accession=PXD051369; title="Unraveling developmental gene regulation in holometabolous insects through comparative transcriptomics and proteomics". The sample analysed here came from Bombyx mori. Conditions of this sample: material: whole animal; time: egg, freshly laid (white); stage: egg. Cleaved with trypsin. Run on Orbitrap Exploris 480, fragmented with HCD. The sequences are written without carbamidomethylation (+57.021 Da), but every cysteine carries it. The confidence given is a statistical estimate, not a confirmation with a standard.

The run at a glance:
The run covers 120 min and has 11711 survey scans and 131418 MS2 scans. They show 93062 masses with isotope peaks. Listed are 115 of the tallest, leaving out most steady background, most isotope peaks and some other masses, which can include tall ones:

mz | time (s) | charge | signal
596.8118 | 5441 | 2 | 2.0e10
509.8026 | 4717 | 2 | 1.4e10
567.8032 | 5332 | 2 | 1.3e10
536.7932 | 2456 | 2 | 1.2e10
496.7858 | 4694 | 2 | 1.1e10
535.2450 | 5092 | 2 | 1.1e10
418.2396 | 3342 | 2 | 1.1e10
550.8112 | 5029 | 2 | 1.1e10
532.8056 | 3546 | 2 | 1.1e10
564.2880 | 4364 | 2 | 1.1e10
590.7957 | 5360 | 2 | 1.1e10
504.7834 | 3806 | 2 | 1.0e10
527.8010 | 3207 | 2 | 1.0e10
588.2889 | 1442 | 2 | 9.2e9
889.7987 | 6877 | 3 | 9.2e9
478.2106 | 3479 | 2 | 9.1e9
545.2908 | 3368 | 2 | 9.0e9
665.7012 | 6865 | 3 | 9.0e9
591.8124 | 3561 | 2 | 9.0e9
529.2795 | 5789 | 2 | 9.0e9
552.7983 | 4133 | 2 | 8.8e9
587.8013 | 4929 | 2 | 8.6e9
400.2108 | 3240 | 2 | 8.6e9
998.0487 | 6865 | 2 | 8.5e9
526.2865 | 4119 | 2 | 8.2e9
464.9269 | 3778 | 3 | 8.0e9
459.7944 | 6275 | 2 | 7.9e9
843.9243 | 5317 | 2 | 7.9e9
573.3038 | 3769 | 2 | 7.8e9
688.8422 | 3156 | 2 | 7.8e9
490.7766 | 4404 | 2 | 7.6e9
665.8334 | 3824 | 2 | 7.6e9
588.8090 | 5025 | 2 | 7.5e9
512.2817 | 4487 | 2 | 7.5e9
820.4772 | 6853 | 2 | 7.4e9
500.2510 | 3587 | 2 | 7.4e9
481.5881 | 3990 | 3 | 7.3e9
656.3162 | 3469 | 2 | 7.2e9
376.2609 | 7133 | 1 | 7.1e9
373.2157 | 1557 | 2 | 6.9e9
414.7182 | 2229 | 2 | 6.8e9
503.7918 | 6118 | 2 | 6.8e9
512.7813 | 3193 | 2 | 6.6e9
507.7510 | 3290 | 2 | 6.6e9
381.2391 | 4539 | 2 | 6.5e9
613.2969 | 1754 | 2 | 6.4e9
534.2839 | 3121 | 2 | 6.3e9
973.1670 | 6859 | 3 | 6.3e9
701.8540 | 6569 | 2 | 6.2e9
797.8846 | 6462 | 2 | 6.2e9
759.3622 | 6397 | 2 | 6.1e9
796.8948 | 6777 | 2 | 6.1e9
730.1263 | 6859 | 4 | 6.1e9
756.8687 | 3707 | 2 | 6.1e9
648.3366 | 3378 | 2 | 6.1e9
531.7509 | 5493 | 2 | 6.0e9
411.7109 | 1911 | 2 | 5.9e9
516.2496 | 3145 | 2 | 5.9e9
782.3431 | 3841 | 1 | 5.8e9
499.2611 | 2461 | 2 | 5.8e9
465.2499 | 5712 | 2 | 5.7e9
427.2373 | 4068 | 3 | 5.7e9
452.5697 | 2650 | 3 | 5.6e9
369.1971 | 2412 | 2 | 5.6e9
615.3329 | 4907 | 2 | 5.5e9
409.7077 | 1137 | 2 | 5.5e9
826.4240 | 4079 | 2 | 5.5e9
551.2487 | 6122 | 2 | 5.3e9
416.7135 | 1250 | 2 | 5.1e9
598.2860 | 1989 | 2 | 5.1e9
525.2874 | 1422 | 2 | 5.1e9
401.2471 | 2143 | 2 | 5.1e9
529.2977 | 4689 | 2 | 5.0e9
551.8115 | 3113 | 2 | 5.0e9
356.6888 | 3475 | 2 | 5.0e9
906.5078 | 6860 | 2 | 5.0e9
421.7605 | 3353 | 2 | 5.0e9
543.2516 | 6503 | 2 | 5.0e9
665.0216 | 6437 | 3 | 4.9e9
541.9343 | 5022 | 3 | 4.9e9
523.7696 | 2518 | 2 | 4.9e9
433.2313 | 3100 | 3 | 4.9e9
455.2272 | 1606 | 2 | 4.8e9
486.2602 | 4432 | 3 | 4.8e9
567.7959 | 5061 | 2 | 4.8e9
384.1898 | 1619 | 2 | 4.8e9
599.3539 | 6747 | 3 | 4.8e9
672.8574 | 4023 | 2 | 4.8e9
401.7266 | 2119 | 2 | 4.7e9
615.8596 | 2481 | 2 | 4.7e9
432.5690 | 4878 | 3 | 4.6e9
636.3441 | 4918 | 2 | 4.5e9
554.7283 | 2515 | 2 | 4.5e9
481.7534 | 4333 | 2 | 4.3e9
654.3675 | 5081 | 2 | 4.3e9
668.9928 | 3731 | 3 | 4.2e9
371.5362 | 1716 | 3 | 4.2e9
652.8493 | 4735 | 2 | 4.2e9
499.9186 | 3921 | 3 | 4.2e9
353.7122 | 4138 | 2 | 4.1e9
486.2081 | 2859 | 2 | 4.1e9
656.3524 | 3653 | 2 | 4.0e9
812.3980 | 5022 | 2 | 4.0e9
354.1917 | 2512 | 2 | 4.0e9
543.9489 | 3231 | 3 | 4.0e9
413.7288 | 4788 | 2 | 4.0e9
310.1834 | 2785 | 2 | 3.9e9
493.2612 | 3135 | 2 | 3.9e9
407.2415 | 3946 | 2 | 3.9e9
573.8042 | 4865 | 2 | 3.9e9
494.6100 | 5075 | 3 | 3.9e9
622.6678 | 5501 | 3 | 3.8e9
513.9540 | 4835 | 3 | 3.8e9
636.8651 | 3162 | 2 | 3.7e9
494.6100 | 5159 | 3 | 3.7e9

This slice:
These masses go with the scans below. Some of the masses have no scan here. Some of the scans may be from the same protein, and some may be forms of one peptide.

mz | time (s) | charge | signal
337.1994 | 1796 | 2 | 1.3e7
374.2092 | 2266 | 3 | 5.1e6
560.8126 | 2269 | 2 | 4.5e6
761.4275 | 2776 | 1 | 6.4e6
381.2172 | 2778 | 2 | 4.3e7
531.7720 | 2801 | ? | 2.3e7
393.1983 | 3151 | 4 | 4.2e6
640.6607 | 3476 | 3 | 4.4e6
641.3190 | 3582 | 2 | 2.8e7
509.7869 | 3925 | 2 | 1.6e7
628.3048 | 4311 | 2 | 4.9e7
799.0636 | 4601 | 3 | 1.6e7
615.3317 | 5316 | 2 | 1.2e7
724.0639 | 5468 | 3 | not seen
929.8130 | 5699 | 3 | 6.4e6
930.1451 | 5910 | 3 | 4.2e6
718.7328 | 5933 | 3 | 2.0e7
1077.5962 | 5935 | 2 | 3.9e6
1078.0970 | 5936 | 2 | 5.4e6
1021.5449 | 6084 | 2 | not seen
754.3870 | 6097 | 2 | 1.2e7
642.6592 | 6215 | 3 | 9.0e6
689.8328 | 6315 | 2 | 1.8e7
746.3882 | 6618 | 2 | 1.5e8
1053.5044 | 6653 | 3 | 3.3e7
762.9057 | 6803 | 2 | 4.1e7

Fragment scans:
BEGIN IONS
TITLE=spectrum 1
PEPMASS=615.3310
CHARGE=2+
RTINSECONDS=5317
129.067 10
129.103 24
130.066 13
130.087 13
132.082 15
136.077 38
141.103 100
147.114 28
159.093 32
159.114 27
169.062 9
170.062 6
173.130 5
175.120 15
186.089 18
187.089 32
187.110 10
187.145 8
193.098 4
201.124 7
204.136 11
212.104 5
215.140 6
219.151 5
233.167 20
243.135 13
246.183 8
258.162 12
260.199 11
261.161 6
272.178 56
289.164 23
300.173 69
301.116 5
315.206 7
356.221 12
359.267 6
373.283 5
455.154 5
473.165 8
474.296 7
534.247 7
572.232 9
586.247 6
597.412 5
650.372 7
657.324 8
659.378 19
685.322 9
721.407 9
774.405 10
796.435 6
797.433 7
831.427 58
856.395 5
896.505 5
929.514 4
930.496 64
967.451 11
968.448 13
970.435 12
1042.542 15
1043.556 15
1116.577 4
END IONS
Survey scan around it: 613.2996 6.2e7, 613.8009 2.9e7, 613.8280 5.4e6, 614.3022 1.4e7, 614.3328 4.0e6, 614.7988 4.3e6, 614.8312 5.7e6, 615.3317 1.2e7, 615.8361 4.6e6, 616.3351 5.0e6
Peak annotations: no ion series assigned
Possible sequences: unassigned

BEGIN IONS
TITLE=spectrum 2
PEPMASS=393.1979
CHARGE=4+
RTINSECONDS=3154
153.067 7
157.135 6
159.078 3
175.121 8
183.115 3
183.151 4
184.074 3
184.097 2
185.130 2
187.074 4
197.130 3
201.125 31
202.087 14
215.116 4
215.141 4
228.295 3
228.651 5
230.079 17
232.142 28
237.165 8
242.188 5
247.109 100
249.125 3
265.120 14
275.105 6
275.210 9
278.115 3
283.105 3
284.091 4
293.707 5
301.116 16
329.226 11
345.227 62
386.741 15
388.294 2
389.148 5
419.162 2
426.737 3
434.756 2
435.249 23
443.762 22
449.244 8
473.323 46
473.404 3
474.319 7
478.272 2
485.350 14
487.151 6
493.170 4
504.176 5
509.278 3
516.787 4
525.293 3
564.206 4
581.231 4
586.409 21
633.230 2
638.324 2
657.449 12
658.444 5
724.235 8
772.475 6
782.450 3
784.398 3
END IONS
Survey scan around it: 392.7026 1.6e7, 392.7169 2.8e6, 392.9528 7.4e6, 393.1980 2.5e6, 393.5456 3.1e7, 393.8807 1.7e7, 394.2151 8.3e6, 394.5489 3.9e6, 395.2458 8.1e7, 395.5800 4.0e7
Peak annotations: no ion series assigned
Possible sequences: not identified

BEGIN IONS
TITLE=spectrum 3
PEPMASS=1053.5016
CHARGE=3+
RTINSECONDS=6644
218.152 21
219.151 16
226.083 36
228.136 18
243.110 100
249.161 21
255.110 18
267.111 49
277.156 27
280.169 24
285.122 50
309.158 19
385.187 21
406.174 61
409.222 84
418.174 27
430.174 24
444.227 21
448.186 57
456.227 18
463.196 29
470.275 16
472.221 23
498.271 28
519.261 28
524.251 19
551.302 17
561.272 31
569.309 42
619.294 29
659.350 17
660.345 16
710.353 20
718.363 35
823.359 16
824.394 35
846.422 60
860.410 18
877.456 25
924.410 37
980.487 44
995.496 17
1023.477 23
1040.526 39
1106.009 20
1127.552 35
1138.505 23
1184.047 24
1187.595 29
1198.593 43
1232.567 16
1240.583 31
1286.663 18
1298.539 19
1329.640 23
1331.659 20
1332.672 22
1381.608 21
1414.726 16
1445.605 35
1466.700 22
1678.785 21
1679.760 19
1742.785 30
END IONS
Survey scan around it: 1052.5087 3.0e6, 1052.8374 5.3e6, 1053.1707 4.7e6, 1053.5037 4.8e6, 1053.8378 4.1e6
Peak annotations: 218.152 (y2) | 243.110 (internal AGGG) | 309.158 (internal PGPG) | 409.222 (b6-H2O) | 470.275 (a7) | 472.221 (internal PGPGY) | 498.271 (b7) | 551.302 (b8-H2O) | 569.309 (b8) | 619.294 (internal PGPGYF) | 823.359 (y7) | 860.410 (y8-CH4SO) | 877.456 (b12) | 924.410 (y8) | 1023.477 (y9) | 1040.526 (b13) | 1138.505 (y10) | 1187.595 (b14) | 1286.663 (b15) | 1298.539 (y11) | 1381.608 (y12-CH4SO) | 1414.726 (b16) | 1445.605 (y12) | 1678.785 (y15-CH4SO) | 1742.785 (y15)
Possible sequences:
1. LAAGGGAAPGPGYFVQPTVFCDVTDDM[+15.9949]DIAK isolated at M+2 (very likely, 90%)

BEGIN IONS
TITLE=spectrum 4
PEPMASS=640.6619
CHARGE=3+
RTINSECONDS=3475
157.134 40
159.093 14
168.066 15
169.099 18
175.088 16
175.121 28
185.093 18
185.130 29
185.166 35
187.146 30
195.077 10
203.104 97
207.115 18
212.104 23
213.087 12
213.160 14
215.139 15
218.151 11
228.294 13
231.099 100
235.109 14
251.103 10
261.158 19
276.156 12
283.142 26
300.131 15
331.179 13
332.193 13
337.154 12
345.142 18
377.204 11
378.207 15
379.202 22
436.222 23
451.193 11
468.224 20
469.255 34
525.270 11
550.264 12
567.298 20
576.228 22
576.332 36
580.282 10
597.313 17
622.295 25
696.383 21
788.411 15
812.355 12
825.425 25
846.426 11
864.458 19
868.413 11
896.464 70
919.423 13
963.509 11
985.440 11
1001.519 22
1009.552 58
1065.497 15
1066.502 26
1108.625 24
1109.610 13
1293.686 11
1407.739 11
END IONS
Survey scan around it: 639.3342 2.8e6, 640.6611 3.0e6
Peak annotations: 157.134 (internal IA-CO) | 169.099 (internal PA) | 185.130 (internal IA) | 185.166 (internal VI-CO) | 203.104 (a2) | 212.104 (internal NP) | 213.087 (b2-H2O) | 213.160 (internal VI) | 231.099 (b2) | 261.158 (y2) | 283.142 (internal NPA) | 300.131 (internal NGQ) | 332.193 (y3) | 345.142 (b3) | 468.224 (internal PANGQ) | 469.255 (y4) | 580.282 (y5-NH3) | 597.313 (y5) | 696.383 (y6) | 788.411 (y15²⁺) | 812.355 (b8) | 825.425 (y7) | 896.464 (y8) | 1009.552 (y9) | 1108.625 (y10) | 1293.686 (y12) | 1407.739 (y13)
Possible sequences:
1. TENPANGQVIAEVQHANK (near certain, 99%)

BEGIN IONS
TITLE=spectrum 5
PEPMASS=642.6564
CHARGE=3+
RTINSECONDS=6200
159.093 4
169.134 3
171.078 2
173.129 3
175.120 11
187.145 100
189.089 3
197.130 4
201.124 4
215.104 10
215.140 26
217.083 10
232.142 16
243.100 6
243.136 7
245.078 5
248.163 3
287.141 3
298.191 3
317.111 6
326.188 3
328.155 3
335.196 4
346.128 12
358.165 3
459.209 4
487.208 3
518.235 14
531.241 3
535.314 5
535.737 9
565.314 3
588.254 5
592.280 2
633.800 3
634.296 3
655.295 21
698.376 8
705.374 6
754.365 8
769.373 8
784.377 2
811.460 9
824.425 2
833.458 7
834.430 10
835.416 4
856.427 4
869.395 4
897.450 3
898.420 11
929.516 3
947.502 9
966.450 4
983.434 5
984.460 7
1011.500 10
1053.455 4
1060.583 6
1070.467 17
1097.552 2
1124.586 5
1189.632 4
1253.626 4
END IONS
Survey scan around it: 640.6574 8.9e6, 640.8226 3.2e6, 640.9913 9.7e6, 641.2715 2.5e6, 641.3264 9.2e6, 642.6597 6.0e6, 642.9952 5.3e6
Peak annotations: 175.120 (y1) | 187.145 (a2) | 197.130 (b2-H2O) | 215.140 (b2) | 346.128 (internal TDE) | 358.165 (internal DEL) | 459.209 (internal LTDE) | 487.208 (internal DELE) | 565.314 (y4) | 705.374 (y6-CH4SO) | 769.373 (y6) | 784.377 (b7-H2O) | 824.425 (y14-CH4SO²⁺) | 856.427 (y14²⁺) | 898.420 (y7) | 947.502 (y8-CH4SO) | 1011.500 (y8) | 1060.583 (y9-CH4SO) | 1124.586 (y9) | 1189.632 (y10-CH4SO) | 1253.626 (y10)
Possible sequences:
1. TLTDELEIIEGM[+15.9949]KFDR (near certain, 99%)

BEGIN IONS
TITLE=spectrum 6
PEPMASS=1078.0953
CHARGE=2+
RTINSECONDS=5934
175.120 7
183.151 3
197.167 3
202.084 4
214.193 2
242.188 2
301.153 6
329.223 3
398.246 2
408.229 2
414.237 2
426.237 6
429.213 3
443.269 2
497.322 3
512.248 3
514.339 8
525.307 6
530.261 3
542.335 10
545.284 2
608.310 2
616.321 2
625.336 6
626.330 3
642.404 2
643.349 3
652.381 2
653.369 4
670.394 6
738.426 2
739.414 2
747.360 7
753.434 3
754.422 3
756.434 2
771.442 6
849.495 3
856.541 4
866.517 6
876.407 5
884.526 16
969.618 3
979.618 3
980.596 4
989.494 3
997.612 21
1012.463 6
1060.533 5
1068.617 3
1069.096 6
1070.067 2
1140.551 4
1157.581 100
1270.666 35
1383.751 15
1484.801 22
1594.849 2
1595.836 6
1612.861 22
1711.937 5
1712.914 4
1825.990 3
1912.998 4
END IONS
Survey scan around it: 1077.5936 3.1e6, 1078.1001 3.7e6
Peak annotations: 175.120 (y1) | 202.084 (internal SN) | 214.193 (a2) | 242.188 (b2) | 301.153 (internal SNV) | 329.223 (b3) | 414.237 (internal ISNV) | 426.237 (b4-NH3) | 429.213 (internal SNVQ) | 443.269 (b4) | 514.339 (a5) | 525.307 (b5-NH3) | 542.335 (b5) | 545.284 (y4) | 616.321 (y5) | 652.381 (b6-H2O) | 653.369 (b6-NH3) | 670.394 (b6) | 747.360 (y6) | 753.434 (b7-H2O) | 754.422 (b7-NH3) | 771.442 (b7) | 866.517 (b8-H2O) | 876.407 (y7) | 884.526 (b8) | 969.618 (a9) | 980.596 (b9-NH3) | 989.494 (y8) | 997.612 (b9) | 1060.533 (y9) | 1140.551 (y10-NH3) | 1157.581 (y10) | 1270.666 (y11) | 1383.751 (y12) | 1484.801 (y13) | 1594.849 (y14-H2O) | 1595.836 (y14-NH3) | 1612.861 (y14) | 1711.937 (y15) | 1825.990 (y16) | 1912.998 (y17)
Possible sequences:
1. KISNVQTIIPALEMANQQR isolated at M+1 (near certain, 99%)

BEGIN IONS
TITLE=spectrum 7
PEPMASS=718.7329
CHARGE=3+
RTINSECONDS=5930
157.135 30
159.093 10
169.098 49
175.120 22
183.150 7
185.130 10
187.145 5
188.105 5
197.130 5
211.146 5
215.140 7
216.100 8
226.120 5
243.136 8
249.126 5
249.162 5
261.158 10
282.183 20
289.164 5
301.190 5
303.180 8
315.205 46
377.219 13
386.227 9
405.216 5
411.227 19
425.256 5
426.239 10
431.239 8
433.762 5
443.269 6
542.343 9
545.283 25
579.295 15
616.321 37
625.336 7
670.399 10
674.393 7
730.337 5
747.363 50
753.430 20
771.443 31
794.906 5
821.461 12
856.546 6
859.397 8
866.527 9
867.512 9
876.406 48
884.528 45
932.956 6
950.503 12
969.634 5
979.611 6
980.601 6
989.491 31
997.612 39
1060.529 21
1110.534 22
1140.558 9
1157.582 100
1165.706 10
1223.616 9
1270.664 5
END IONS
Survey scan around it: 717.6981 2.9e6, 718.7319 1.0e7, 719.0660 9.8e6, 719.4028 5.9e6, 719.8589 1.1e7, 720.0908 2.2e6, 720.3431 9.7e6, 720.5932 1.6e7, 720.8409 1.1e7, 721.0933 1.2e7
Peak annotations: 157.135 (internal AL-CO) | 169.098 (internal PA) | 175.120 (y1) | 183.150 (internal IP-CO) | 185.130 (internal AL) | 187.145 (internal TI-CO) | 197.130 (internal TI-H2O) | 211.146 (internal IP) | 215.140 (internal TI) | 243.136 (internal LE) | 282.183 (internal IPA) | 303.180 (y2) | 377.219 (b7-H2O²⁺) | 386.227 (b7²⁺) | 411.227 (internal PALE) | 425.256 (b4-H2O) | 426.239 (b4-NH3) | 431.239 (y3) | 433.762 (b8-H2O²⁺) | 443.269 (b4) | 545.283 (y4) | 579.295 (y10²⁺) | 616.321 (y5) | 670.399 (b6) | 730.337 (y6-NH3) | 747.363 (y6) | 753.430 (b7-H2O) | 771.443 (b7) | 876.406 (y7) | 884.528 (b8) | 989.491 (y8) | 997.612 (b9) | 1060.529 (y9) | 1140.558 (y10-NH3) | 1157.582 (y10) | 1165.706 (b11) | 1270.664 (y11)
Possible sequences:
1. KISNVQTIIPALEMANQQR (near certain, 99%)

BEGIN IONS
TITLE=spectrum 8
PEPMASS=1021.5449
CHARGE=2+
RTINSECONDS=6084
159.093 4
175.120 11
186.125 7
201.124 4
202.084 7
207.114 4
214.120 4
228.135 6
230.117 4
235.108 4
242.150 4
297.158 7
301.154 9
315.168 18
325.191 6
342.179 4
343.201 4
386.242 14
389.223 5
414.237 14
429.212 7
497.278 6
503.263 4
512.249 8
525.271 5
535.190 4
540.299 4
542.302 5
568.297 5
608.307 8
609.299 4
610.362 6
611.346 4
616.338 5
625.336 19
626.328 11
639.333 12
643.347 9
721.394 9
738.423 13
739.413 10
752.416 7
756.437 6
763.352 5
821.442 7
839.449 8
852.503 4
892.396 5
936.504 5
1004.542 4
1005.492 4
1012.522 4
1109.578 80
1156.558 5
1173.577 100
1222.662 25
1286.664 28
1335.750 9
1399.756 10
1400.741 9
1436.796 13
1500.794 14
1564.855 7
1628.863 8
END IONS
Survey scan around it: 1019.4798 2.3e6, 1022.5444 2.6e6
Peak annotations: 175.120 (y1) | 186.125 (internal NV-CO) | 201.124 (b2) | 202.084 (internal SN) | 214.120 (internal NV) | 228.135 (internal VQ) | 230.117 (internal QT) | 297.158 (b3-H2O) | 301.154 (internal SNV) | 315.168 (b3) | 325.191 (internal QTI-H2O) | 342.179 (internal NVQ) | 343.201 (internal QTI) | 386.242 (a4) | 414.237 (b4) | 429.212 (internal SNVQ) | 525.271 (b5-NH3) | 542.302 (b5) | 625.336 (b6-H2O) | 626.328 (b6-NH3) | 643.347 (b6) | 738.423 (b7-H2O) | 739.413 (b7-NH3) | 756.437 (b7) | 763.352 (y6) | 852.503 (b8-NH3) | 892.396 (y7) | 1005.492 (y8) | 1012.522 (p-H2O²⁺) | 1109.578 (y10-CH4SO) | 1156.558 (y10-NH3) | 1173.577 (y10) | 1222.662 (y11-CH4SO) | 1286.664 (y11) | 1335.750 (y12-CH4SO) | 1399.756 (y12) | 1436.796 (y13-CH4SO) | 1500.794 (y13) | 1564.855 (y14-CH4SO) | 1628.863 (y14)
Possible sequences:
1. ISNVQTIIPALEM[+15.9949]ANQQR (near certain, 99%)

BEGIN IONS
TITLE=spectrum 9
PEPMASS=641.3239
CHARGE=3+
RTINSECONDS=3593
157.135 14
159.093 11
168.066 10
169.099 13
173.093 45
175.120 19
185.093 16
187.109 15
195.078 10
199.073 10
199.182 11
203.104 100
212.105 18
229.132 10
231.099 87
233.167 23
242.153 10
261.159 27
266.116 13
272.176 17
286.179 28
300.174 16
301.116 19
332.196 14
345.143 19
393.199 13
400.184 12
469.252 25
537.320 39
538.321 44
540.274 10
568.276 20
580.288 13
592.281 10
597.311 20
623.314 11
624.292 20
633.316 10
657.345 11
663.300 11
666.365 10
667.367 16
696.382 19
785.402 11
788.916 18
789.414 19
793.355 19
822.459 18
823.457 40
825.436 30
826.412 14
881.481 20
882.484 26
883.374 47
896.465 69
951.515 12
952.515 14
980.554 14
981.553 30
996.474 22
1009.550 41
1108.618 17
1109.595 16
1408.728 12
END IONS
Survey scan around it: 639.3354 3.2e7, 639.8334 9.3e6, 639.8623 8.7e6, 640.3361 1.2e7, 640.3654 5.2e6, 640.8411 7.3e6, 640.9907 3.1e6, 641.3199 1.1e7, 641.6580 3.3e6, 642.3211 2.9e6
Peak annotations: 203.104 (a2) | 231.099 (b2) | 261.159 (y2) | 301.116 (internal N[+0.9840]GQ) | 332.196 (y3) | 345.143 (b3) | 400.184 (internal N[+0.9840]GQV) | 469.252 (y4) | 568.276 (internal PAN[+0.9840]GQV) | 580.288 (y5-NH3) | 597.311 (y5) | 696.382 (y6) | 788.916 (y15²⁺) | 789.414 (y15²⁺ M+1) | 825.436 (y7) | 896.465 (y8) | 1009.550 (y9) | 1108.618 (y10) | 1408.728 (y13)
Possible sequences:
1. TENPAN[+0.9840]GQVIAEVQHANK isolated at M+1 (very likely, 85%)

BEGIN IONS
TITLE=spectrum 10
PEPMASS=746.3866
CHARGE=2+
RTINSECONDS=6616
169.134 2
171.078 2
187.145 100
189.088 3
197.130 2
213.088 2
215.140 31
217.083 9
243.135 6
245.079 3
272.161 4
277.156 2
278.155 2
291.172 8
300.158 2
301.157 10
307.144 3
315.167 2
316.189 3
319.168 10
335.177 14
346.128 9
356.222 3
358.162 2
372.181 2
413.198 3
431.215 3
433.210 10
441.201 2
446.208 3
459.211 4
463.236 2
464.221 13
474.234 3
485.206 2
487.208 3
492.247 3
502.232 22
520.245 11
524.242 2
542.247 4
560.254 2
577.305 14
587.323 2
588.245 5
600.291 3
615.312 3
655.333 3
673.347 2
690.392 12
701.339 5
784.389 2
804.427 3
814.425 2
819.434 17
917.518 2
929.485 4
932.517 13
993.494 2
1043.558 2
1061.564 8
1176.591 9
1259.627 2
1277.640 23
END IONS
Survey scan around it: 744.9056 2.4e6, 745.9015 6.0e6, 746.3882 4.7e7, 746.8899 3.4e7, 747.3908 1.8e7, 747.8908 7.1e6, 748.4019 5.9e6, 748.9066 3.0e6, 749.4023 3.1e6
Compared with scan 5, the neutral mass is about 434.19 Da lighter. The peaks in common include scan 5's b2. Moved by the same mass: scan 5's y6 to 335.177 (y3 here), y7 to 464.221 (y4 here), y8 to 577.305 (y5 here), y9 to 690.392 (y6 here), y10 to 819.434 (y7 here).
Peak annotations: 187.145 (a2) | 189.088 (internal TD-CO) | 197.130 (b2-H2O) | 215.140 (b2) | 217.083 (internal TD) | 243.135 (internal EL) | 245.079 (internal DE) | 278.155 (y2) | 300.158 (internal IEG) | 316.189 (b3) | 335.177 (y3) | 346.128 (internal TDE) | 356.222 (internal LEI) | 358.162 (internal DEL) | 372.181 (internal ELE) | 431.215 (b4) | 446.208 (y4-H2O) | 459.211 (internal LTDE) | 464.221 (y4) | 487.208 (internal DELE) | 542.247 (b5-H2O) | 577.305 (y5) | 655.333 (b6-H2O) | 673.347 (b6) | 690.392 (y6) | 819.434 (y7) | 932.517 (y8) | 1043.558 (y9-H2O) | 1061.564 (y9) | 1176.591 (y10) | 1259.627 (y11-H2O) | 1277.640 (y11)
Possible sequences:
1. TLTDELEIIEGMK (near certain, 99%)

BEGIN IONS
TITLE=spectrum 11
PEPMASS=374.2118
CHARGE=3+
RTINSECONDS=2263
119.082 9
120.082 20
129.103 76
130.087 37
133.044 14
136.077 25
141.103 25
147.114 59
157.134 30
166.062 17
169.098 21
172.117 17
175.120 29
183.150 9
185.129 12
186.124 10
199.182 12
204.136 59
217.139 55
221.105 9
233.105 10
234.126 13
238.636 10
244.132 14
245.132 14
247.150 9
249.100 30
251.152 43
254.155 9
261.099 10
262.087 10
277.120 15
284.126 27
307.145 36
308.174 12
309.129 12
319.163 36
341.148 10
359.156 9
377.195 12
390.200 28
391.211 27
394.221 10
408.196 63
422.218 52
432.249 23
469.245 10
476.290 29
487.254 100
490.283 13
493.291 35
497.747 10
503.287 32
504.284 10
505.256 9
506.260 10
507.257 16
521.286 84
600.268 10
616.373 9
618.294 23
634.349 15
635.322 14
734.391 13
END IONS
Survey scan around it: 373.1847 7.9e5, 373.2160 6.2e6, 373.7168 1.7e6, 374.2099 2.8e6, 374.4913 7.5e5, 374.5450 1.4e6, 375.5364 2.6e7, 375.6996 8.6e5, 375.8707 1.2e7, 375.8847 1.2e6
Peak annotations: 129.103 (y1-H2O) | 130.087 (y1-NH3) | 147.114 (y1) | 186.124 (y2-H2O) | 204.136 (y2) | 244.132 (y5²⁺) | 251.152 (b2) | 284.126 (internal PAD) | 308.174 (b3) | 319.163 (y3) | 341.148 (internal PADG) | 390.200 (y4) | 394.221 (a4) | 422.218 (b4) | 469.245 (y5-H2O) | 487.254 (y5) | 493.291 (a5) | 521.286 (b5)
Possible sequences:
1. IHGNVLPADGK (near certain, 99%)

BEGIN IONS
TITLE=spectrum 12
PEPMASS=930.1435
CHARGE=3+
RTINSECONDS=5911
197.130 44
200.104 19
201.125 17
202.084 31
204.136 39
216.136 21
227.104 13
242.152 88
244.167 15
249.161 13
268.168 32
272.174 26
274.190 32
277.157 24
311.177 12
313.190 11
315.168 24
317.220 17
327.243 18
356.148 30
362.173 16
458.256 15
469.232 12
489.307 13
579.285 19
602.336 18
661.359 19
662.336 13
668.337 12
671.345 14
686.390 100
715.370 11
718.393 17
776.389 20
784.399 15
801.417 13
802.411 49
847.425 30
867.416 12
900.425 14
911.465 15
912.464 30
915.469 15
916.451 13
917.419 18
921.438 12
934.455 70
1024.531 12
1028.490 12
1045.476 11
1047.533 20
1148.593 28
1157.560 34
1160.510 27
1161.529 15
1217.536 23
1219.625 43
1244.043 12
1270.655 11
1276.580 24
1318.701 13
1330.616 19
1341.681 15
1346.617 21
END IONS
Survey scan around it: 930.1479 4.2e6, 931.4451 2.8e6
Peak annotations: 204.136 (y2) | 242.152 (internal AIG) | 313.190 (internal SKP) | 317.220 (y3) | 356.148 (internal PEE) | 469.232 (internal PEEI) | 489.307 (y5) | 579.285 (b11²⁺) | 661.359 (y7) | 662.336 (b13-H2O²⁺) | 671.345 (b13²⁺) | 715.370 (y15-NH3²⁺) | 776.389 (y8) | 784.399 (b8-H2O) | 802.411 (b8) | 847.425 (y9) | 916.451 (y10-H2O) | 917.419 (y10-NH3) | 934.455 (y10) | 1047.533 (y11) | 1148.593 (y12) | 1157.560 (b11) | 1219.625 (y13) | 1270.655 (b12) | 1318.701 (y14) | 1341.681 (b13)
Possible sequences:
1. GMSKPVTTPEEIAQVATISAN[+0.9840]GDTAIGK isolated at M+1 (very likely, 90%)

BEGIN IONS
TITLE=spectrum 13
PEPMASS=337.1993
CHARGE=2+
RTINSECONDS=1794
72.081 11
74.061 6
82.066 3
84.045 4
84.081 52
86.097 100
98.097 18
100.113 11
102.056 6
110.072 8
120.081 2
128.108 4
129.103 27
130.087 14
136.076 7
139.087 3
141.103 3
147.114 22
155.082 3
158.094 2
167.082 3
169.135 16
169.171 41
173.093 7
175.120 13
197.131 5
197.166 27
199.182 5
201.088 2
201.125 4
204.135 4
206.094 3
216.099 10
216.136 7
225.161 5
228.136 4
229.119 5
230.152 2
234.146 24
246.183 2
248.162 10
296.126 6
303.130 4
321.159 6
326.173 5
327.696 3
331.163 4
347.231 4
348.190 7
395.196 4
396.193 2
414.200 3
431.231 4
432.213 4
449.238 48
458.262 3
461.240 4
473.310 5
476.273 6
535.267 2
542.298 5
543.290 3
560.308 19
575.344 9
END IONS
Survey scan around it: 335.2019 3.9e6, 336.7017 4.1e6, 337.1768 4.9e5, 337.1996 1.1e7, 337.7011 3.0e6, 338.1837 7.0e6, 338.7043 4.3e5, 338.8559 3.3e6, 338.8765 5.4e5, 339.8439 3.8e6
Peak annotations: 74.061 (immonium T) | 84.045 (b1) | 84.081 (immonium K-NH3) | 86.097 (immonium L/I) | 129.103 (y1-H2O) | 130.087 (y1-NH3) | 147.114 (y1) | 155.082 (b2) | 331.163 (internal AAST) | 396.193 (b5-H2O) | 414.200 (b5)
Possible sequences:
1. [+26.0157]-GAASTIK (long shot, 30%)

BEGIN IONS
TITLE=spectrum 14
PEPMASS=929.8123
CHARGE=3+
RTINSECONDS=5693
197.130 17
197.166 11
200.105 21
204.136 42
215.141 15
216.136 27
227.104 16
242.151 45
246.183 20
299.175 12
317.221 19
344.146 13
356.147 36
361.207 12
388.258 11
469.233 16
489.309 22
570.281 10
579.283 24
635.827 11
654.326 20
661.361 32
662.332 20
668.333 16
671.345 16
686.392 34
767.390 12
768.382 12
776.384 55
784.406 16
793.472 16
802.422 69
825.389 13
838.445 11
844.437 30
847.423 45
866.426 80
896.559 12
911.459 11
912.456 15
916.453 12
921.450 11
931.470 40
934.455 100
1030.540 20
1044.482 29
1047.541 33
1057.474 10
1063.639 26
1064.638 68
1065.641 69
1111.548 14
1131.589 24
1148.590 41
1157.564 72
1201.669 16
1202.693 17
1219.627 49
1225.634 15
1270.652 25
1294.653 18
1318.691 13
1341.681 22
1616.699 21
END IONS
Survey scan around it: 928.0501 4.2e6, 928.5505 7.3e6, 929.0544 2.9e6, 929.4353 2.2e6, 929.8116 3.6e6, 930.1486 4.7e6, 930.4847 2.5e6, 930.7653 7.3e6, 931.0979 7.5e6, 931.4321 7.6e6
Peak annotations: 197.130 (internal PV) | 200.105 (internal AQ) | 204.136 (y2) | 215.141 (internal TI) | 216.136 (internal SK) | 227.104 (internal PE) | 242.151 (internal AIG) | 299.175 (internal AQV) | 317.221 (y3) | 356.147 (internal PEE) | 388.258 (y4) | 469.233 (internal PEEI) | 489.309 (y5) | 570.281 (b11-H2O²⁺) | 579.283 (b11²⁺) | 635.827 (b12²⁺) | 661.361 (y7) | 668.333 (internal PEEIAQ) | 671.345 (b13²⁺) | 776.384 (y8) | 784.406 (b8-H2O) | 802.422 (b8) | 847.423 (y9) | 916.453 (y10-H2O) | 934.455 (y10) | 1047.541 (y11) | 1148.590 (y12) | 1157.564 (b11) | 1219.627 (y13) | 1270.652 (b12) | 1318.691 (y14) | 1341.681 (b13)
Possible sequences:
1. GMSKPVTTPEEIAQVATISAN[+0.9840]GDTAIGK (very likely, 95%)

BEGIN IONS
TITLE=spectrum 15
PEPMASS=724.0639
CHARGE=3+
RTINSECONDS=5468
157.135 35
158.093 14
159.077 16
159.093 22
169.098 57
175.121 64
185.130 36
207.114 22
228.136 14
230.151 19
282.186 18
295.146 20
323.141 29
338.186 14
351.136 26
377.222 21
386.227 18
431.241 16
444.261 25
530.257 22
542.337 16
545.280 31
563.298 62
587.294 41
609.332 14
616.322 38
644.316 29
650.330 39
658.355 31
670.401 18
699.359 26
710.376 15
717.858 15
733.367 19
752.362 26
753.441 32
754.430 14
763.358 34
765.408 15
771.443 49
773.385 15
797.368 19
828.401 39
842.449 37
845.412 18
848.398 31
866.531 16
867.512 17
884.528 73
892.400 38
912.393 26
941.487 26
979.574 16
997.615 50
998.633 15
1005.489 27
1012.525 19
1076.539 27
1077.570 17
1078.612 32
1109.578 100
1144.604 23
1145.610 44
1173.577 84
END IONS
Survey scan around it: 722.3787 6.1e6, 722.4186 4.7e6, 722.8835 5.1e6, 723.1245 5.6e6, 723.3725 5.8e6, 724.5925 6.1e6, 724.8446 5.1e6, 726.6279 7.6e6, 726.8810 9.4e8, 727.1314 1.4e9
Relative to scan 7, the neutral mass is about 15.99 Da heavier. Shared peaks include scan 7's b7, b7²⁺, b8, b9, y1, y3, y4 and y5. Shifted by that mass, divided by the ion's charge: that scan's y6 to 763.358, y7 to 892.400, y8 to 1005.489, y10 to 1173.577, y10²⁺ to 587.294.
Peak annotations: 158.093 (y1-NH3) | 175.121 (y1) | 282.186 (internal IPA) | 377.222 (b7-H2O²⁺) | 386.227 (b7²⁺) | 431.241 (y3) | 530.257 (y9-NH3²⁺) | 542.337 (b5) | 545.280 (y4) | 587.294 (y10²⁺) | 616.322 (y5) | 670.401 (b6) | 699.359 (y6-CH4SO) | 763.358 (y6) | 771.443 (b7) | 828.401 (y7-CH4SO) | 884.528 (b8) | 892.400 (y7) | 941.487 (y8-CH4SO) | 997.615 (b9) | 1005.489 (y8) | 1012.525 (y9-CH4SO) | 1109.578 (y10-CH4SO) | 1173.577 (y10)
Possible sequences:
1. KISNVQTIIPALEM[+15.9949]ANQQR (near certain, 99%)

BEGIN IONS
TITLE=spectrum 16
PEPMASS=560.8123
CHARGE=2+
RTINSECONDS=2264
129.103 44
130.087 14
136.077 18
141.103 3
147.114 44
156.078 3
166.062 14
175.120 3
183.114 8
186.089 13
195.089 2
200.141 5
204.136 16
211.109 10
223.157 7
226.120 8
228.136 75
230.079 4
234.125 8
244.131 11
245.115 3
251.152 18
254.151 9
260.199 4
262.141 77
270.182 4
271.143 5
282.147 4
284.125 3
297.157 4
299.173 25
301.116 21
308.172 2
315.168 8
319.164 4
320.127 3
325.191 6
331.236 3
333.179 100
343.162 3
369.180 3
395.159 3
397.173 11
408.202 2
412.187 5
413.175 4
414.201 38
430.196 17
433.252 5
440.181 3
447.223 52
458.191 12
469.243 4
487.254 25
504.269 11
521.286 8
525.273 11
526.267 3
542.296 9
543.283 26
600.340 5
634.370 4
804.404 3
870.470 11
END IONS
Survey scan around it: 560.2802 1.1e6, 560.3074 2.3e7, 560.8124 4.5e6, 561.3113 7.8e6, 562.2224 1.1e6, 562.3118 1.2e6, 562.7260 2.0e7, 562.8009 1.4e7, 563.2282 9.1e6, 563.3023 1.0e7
The same neutral mass as scan 11, in a different charge state and at about the same time. Recurring here: that scan's b2, b3, b5, y1, y2, y3, y5 and y5²⁺.
Peak annotations: 129.103 (y1-H2O) | 130.087 (y1-NH3) | 147.114 (y1) | 204.136 (y2) | 223.157 (a2) | 244.131 (y5²⁺) | 251.152 (b2) | 271.143 (internal GNV) | 284.125 (internal PAD) | 308.172 (b3) | 319.164 (y3) | 408.202 (internal HGNV) | 469.243 (y5-H2O) | 487.254 (y5) | 504.269 (y10²⁺) | 521.286 (b5) | 600.340 (y6) | 634.370 (b6) | 870.470 (y9)
Possible sequences:
1. IHGNVLPADGK (near certain, 99%)

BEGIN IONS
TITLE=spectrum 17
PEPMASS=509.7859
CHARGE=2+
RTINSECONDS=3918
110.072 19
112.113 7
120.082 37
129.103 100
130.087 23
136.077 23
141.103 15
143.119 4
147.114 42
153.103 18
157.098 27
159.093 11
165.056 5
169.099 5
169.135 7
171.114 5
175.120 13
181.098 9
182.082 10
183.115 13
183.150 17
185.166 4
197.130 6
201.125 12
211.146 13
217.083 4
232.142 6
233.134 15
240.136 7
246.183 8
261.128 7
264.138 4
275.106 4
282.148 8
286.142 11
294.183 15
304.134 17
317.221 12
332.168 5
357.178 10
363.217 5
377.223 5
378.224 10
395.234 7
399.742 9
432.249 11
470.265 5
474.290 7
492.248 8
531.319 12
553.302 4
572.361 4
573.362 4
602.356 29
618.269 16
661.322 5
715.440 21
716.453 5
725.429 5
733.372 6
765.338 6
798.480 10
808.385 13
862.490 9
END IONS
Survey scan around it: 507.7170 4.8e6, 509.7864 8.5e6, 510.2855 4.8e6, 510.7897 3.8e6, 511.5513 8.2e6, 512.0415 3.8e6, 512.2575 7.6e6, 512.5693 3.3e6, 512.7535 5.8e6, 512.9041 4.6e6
Peak annotations: 129.103 (a2) | 130.087 (y1-NH3) | 147.114 (y1) | 157.098 (b2) | 240.136 (b3-CH4SO) | 246.183 (y2) | 286.142 (internal AVD) | 304.134 (b3) | 317.221 (y3) | 332.168 (internal M[+15.9949]LA) | 357.178 (internal AVDA) | 432.249 (y4) | 531.319 (y5) | 602.356 (y6) | 715.440 (y7) | 798.480 (y8-CH4SO)
Possible sequences:
1. GVM[+15.9949]LAVDAVK (near certain, 99%)

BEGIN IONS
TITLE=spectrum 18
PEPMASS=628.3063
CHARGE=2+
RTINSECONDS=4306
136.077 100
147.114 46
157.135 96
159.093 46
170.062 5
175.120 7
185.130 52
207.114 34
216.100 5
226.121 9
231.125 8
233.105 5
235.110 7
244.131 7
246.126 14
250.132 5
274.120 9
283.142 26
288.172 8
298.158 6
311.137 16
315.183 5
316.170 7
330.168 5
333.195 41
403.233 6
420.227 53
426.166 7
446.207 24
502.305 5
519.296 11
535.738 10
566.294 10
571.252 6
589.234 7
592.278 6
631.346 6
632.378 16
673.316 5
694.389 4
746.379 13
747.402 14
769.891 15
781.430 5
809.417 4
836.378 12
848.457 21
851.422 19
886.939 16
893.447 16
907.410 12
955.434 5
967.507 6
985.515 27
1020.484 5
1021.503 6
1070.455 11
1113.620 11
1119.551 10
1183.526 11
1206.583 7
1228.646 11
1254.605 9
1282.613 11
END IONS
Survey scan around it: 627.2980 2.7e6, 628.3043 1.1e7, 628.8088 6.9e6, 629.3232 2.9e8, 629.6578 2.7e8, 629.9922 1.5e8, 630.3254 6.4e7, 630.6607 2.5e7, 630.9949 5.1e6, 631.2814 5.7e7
Peak annotations: 175.120 (y1) | 207.114 (a2) | 235.110 (b2) | 403.233 (y3) | 502.305 (y4) | 631.346 (y5) | 746.379 (y6) | 893.447 (y7) | 1021.503 (y8)
Possible sequences:
1. FSQFDEVVER (very likely, 90%)

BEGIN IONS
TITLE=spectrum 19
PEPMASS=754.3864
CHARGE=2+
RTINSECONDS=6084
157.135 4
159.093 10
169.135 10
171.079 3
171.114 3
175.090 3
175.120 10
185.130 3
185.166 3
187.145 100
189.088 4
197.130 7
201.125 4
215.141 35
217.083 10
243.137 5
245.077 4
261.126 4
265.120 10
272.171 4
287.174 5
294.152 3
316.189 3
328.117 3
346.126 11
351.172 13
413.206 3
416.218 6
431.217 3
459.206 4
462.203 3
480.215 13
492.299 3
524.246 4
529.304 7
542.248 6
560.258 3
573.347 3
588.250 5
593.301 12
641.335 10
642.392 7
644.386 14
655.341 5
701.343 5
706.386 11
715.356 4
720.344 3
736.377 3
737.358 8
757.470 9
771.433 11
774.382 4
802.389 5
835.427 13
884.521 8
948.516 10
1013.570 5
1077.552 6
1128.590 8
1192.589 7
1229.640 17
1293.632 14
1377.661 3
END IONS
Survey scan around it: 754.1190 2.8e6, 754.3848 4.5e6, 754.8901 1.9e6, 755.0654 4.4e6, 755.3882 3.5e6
Relative to scan 10, the neutral mass is about 16.00 Da heavier. Shared peaks include scan 10's b2, b3 and b4. Shifted by that mass: scan 10's y2 to 294.152, y3 to 351.172, y4 to 480.215, y5 to 593.301, y6 to 706.386.
Peak annotations: 187.145 (a2) | 189.088 (internal TD-CO) | 197.130 (b2-H2O) | 215.141 (b2) | 217.083 (internal TD) | 243.137 (internal EL) | 245.077 (internal DE) | 287.174 (y3-CH4SO) | 294.152 (y2) | 316.189 (b3) | 328.117 (internal TDE-H2O) | 346.126 (internal TDE) | 351.172 (y3) | 413.206 (b4-H2O) | 416.218 (y4-CH4SO) | 431.217 (b4) | 462.203 (y4-H2O) | 480.215 (y4) | 529.304 (y5-CH4SO) | 542.248 (b5-H2O) | 560.258 (b5) | 593.301 (y5) | 642.392 (y6-CH4SO) | 655.341 (b6-H2O) | 706.386 (y6) | 771.433 (y7-CH4SO) | 802.389 (b7) | 835.427 (y7) | 884.521 (y8-CH4SO) | 948.516 (y8) | 1077.552 (y9) | 1128.590 (y10-CH4SO) | 1192.589 (y10) | 1229.640 (y11-CH4SO) | 1293.632 (y11)
Possible sequences:
1. TLTDELEIIEGM[+15.9949]K (near certain, 99%)

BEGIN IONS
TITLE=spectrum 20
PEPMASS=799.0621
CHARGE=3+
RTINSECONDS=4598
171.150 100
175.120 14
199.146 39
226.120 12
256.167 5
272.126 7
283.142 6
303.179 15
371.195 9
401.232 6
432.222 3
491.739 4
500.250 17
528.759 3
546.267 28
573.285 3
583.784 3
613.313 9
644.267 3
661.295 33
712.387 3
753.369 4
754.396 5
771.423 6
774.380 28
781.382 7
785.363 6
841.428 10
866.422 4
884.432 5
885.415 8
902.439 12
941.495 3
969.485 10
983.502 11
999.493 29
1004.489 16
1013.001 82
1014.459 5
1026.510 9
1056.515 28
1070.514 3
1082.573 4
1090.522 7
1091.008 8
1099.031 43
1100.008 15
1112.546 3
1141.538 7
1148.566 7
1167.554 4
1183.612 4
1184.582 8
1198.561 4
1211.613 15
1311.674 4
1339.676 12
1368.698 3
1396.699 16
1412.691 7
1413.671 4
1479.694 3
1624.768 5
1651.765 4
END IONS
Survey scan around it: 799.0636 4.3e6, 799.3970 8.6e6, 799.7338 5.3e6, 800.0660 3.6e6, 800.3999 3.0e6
Peak annotations: 171.150 (a2) | 175.120 (y1) | 199.146 (b2) | 226.120 (internal PQ) | 256.167 (b3) | 272.126 (internal VGD) | 283.142 (internal QGP) | 303.179 (y2) | 371.195 (b4) | 401.232 (internal PFR) | 432.222 (y3) | 491.739 (y8-NH3²⁺) | 500.250 (y8²⁺) | 528.759 (y9²⁺) | 546.267 (y4) | 583.784 (y10-H2O²⁺) | 613.313 (internal PFRPD) | 644.267 (y5-NH3) | 661.295 (y5) | 712.387 (internal PFRPDV) | 754.396 (b7-NH3) | 771.423 (b7) | 774.380 (y6) | 884.432 (y7-H2O) | 885.415 (y7-NH3) | 902.439 (y7) | 983.502 (b9) | 999.493 (y8) | 1004.489 (y17-NH3²⁺) | 1013.001 (y17²⁺) | 1056.515 (y9) | 1070.514 (y18²⁺) | 1082.573 (b10) | 1090.522 (y19-NH3²⁺) | 1099.031 (y19²⁺) | 1148.566 (y20²⁺) | 1167.554 (y10-NH3) | 1183.612 (a11) | 1184.582 (y10) | 1211.613 (b11) | 1311.674 (a12) | 1339.676 (b12) | 1368.698 (a13) | 1396.699 (b13) | 1412.691 (y12) | 1624.768 (y14)
Possible sequences:
1. VVGDPFRPDVEQGPQIDNEQR (near certain, 99%)

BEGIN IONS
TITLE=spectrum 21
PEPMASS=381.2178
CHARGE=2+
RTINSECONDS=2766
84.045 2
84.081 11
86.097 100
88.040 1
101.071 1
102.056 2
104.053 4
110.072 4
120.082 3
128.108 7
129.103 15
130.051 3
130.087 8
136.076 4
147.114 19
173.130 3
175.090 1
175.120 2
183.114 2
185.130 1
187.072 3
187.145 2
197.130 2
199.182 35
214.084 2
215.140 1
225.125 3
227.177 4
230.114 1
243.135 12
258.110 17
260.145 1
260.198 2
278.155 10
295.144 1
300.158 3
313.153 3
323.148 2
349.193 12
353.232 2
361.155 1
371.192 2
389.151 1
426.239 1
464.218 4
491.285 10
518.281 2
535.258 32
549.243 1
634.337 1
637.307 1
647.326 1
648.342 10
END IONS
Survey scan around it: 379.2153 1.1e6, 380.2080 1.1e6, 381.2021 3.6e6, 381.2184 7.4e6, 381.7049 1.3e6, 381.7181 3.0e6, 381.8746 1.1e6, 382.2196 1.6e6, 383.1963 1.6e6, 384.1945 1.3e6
Peak annotations: 84.081 (immonium K-NH3) | 86.097 (immonium L/I) | 88.040 (immonium D) | 104.053 (immonium M) | 129.103 (y1-H2O) | 130.087 (y1-NH3) | 147.114 (y1) | 185.130 (internal IA) | 187.072 (internal AD) | 199.182 (a2) | 227.177 (b2) | 258.110 (internal ADA) | 260.145 (y2-H2O) | 278.155 (y2) | 300.158 (internal IAD) | 349.193 (y3) | 371.192 (internal IADA) | 389.151 (internal ADAM) | 464.218 (y4) | 535.258 (y5) | 648.342 (y6)
Possible sequences:
1. LIADAMK (near certain, 99%)

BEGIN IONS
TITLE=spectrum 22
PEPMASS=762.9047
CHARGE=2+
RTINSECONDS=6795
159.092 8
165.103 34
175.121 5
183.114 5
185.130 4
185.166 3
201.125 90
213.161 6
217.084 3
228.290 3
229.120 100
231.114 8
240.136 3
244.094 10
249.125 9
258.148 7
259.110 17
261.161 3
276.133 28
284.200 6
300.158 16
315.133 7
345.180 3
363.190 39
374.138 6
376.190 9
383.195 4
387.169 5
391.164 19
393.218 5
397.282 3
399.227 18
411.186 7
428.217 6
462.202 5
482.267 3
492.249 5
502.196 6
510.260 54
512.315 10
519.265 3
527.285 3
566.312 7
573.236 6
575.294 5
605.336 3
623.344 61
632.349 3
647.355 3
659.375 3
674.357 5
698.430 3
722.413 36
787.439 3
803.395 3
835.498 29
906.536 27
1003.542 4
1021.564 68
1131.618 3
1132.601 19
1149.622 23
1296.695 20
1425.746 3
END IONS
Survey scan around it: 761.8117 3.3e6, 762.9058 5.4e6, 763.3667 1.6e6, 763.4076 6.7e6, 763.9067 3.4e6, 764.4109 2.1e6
Peak annotations: 185.130 (internal AL) | 185.166 (internal LV-CO) | 201.125 (a2) | 213.161 (internal LV) | 217.084 (internal SE) | 229.120 (b2) | 244.094 (internal QD) | 258.148 (y2-H2O) | 261.161 (internal LF) | 284.200 (internal ALV) | 300.158 (internal DAL) | 315.133 (internal QDA) | 345.180 (y3-H2O) | 363.190 (y3) | 376.190 (b3) | 391.164 (internal FQD) | 397.282 (internal ALVL) | 399.227 (internal DALV) | 428.217 (internal QDAL) | 462.202 (internal FQDA) | 492.249 (y4-H2O) | 510.260 (y4) | 566.312 (y10-H2O²⁺) | 605.336 (y5-H2O) | 623.344 (y5) | 722.413 (y6) | 803.395 (b7) | 835.498 (y7) | 906.536 (y8) | 1021.564 (y9) | 1131.618 (y10-H2O) | 1132.601 (y10-NH3) | 1149.622 (y10) | 1296.695 (y11) | 1425.746 (y12)
Possible sequences:
1. VEFQDALVLFSEK (near certain, 99%)

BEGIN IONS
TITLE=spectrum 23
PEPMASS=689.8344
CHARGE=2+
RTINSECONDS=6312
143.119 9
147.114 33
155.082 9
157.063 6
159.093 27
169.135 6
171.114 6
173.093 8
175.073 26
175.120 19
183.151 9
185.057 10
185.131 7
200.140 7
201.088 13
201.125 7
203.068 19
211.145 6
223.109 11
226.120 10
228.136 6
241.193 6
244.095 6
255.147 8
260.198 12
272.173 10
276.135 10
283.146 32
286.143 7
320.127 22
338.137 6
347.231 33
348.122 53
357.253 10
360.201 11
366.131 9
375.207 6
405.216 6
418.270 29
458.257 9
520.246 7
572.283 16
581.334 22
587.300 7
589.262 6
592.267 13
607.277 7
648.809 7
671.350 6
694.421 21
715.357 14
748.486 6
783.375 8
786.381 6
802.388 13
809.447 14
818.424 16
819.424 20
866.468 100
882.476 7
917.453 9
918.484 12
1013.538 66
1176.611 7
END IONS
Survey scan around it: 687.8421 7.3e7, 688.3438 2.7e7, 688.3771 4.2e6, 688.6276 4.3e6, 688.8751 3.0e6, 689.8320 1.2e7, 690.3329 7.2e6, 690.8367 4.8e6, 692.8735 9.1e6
Peak annotations: 147.114 (y1) | 175.073 (a2) | 185.057 (b2-H2O) | 201.125 (internal SI) | 203.068 (b2) | 260.198 (y2) | 286.143 (internal GDL) | 320.127 (internal FGD) | 338.137 (a3) | 347.231 (y3) | 348.122 (b3-H2O) | 366.131 (b3) | 418.270 (y4) | 581.334 (y5) | 694.421 (y6) | 809.447 (y7) | 866.468 (y8) | 1013.538 (y9) | 1176.611 (y10)
Possible sequences:
1. DSYFGDLYASIK (near certain, 99%)

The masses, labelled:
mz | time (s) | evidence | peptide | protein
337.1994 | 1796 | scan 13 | [+26.0157]-GAASTIK (only a guess) | Mitochondrial aldehyde dehydrogenase (Q1HPM7), if the peptide is right
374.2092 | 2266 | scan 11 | IHGNVLPADGK | Mitochondrial aldehyde dehydrogenase (Q1HPM7)
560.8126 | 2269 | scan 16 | IHGNVLPADGK | Mitochondrial aldehyde dehydrogenase (Q1HPM7)
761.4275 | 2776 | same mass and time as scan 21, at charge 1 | LIADAMK | Heat shock protein 60 (A0A8R2AFV9)
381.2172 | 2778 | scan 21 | LIADAMK | Heat shock protein 60 (A0A8R2AFV9)
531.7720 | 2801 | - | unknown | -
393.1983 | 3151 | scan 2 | unknown | -
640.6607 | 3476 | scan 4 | TENPANGQVIAEVQHANK | Mitochondrial aldehyde dehydrogenase (Q1HPM7)
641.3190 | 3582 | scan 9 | TENPAN[+0.9840]GQVIAEVQHANK isolated at M+1 | Mitochondrial aldehyde dehydrogenase (Q1HPM7)
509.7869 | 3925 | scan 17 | GVM[+15.9949]LAVDAVK | Heat shock protein 60 (A0A8R2AFV9)
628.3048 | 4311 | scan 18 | FSQFDEVVER | Mitochondrial aldehyde dehydrogenase (Q1HPM7)
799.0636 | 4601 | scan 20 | VVGDPFRPDVEQGPQIDNEQR | Mitochondrial aldehyde dehydrogenase (Q1HPM7)
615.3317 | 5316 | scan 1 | unknown | -
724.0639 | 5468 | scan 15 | KISNVQTIIPALEM[+15.9949]ANQQR | Heat shock protein 60 (A0A8R2AFV9)
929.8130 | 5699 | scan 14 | GMSKPVTTPEEIAQVATISAN[+0.9840]GDTAIGK | Heat shock protein 60 (A0A8R2AFV9)
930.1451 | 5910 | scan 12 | GMSKPVTTPEEIAQVATISAN[+0.9840]GDTAIGK isolated at M+1 | Heat shock protein 60 (A0A8R2AFV9)
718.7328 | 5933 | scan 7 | KISNVQTIIPALEMANQQR | Heat shock protein 60 (A0A8R2AFV9)
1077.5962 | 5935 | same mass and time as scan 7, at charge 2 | KISNVQTIIPALEMANQQR | Heat shock protein 60 (A0A8R2AFV9)
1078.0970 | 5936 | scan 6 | KISNVQTIIPALEMANQQR isolated at M+1 | Heat shock protein 60 (A0A8R2AFV9)
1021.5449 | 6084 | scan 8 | ISNVQTIIPALEM[+15.9949]ANQQR | Heat shock protein 60 (A0A8R2AFV9)
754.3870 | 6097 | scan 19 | TLTDELEIIEGM[+15.9949]K | Heat shock protein 60 (A0A8R2AFV9)
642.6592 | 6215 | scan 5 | TLTDELEIIEGM[+15.9949]KFDR | Heat shock protein 60 (A0A8R2AFV9)
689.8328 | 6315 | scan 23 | DSYFGDLYASIK | Mitochondrial aldehyde dehydrogenase (Q1HPM7)
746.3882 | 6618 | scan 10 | TLTDELEIIEGMK | Heat shock protein 60 (A0A8R2AFV9)
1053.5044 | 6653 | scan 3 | LAAGGGAAPGPGYFVQPTVFCDVTDDM[+15.9949]DIAK isolated at M+2 | Mitochondrial aldehyde dehydrogenase (Q1HPM7)
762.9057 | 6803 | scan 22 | VEFQDALVLFSEK | Heat shock protein 60 (A0A8R2AFV9)

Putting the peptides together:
- Scans 3, 4, 9, 11, 16, 18, 20 and 23: 6 peptides of Mitochondrial aldehyde dehydrogenase (733015, Q1HPM7). These scans cover residues 54-71, 131-142, 154-164, 343-363, 380-410 and 423-432 of its 513 residues. Scan 13 may belong here too.
- Scans 5, 6, 7, 8, 10, 12, 14, 15, 17, 19, 21 and 22: 8 peptides of Heat shock protein 60 (101741707, A0A8R2AFV9). These scans cover residues 141-150, 155-189, 204-219 and 235-266 of its 572 residues.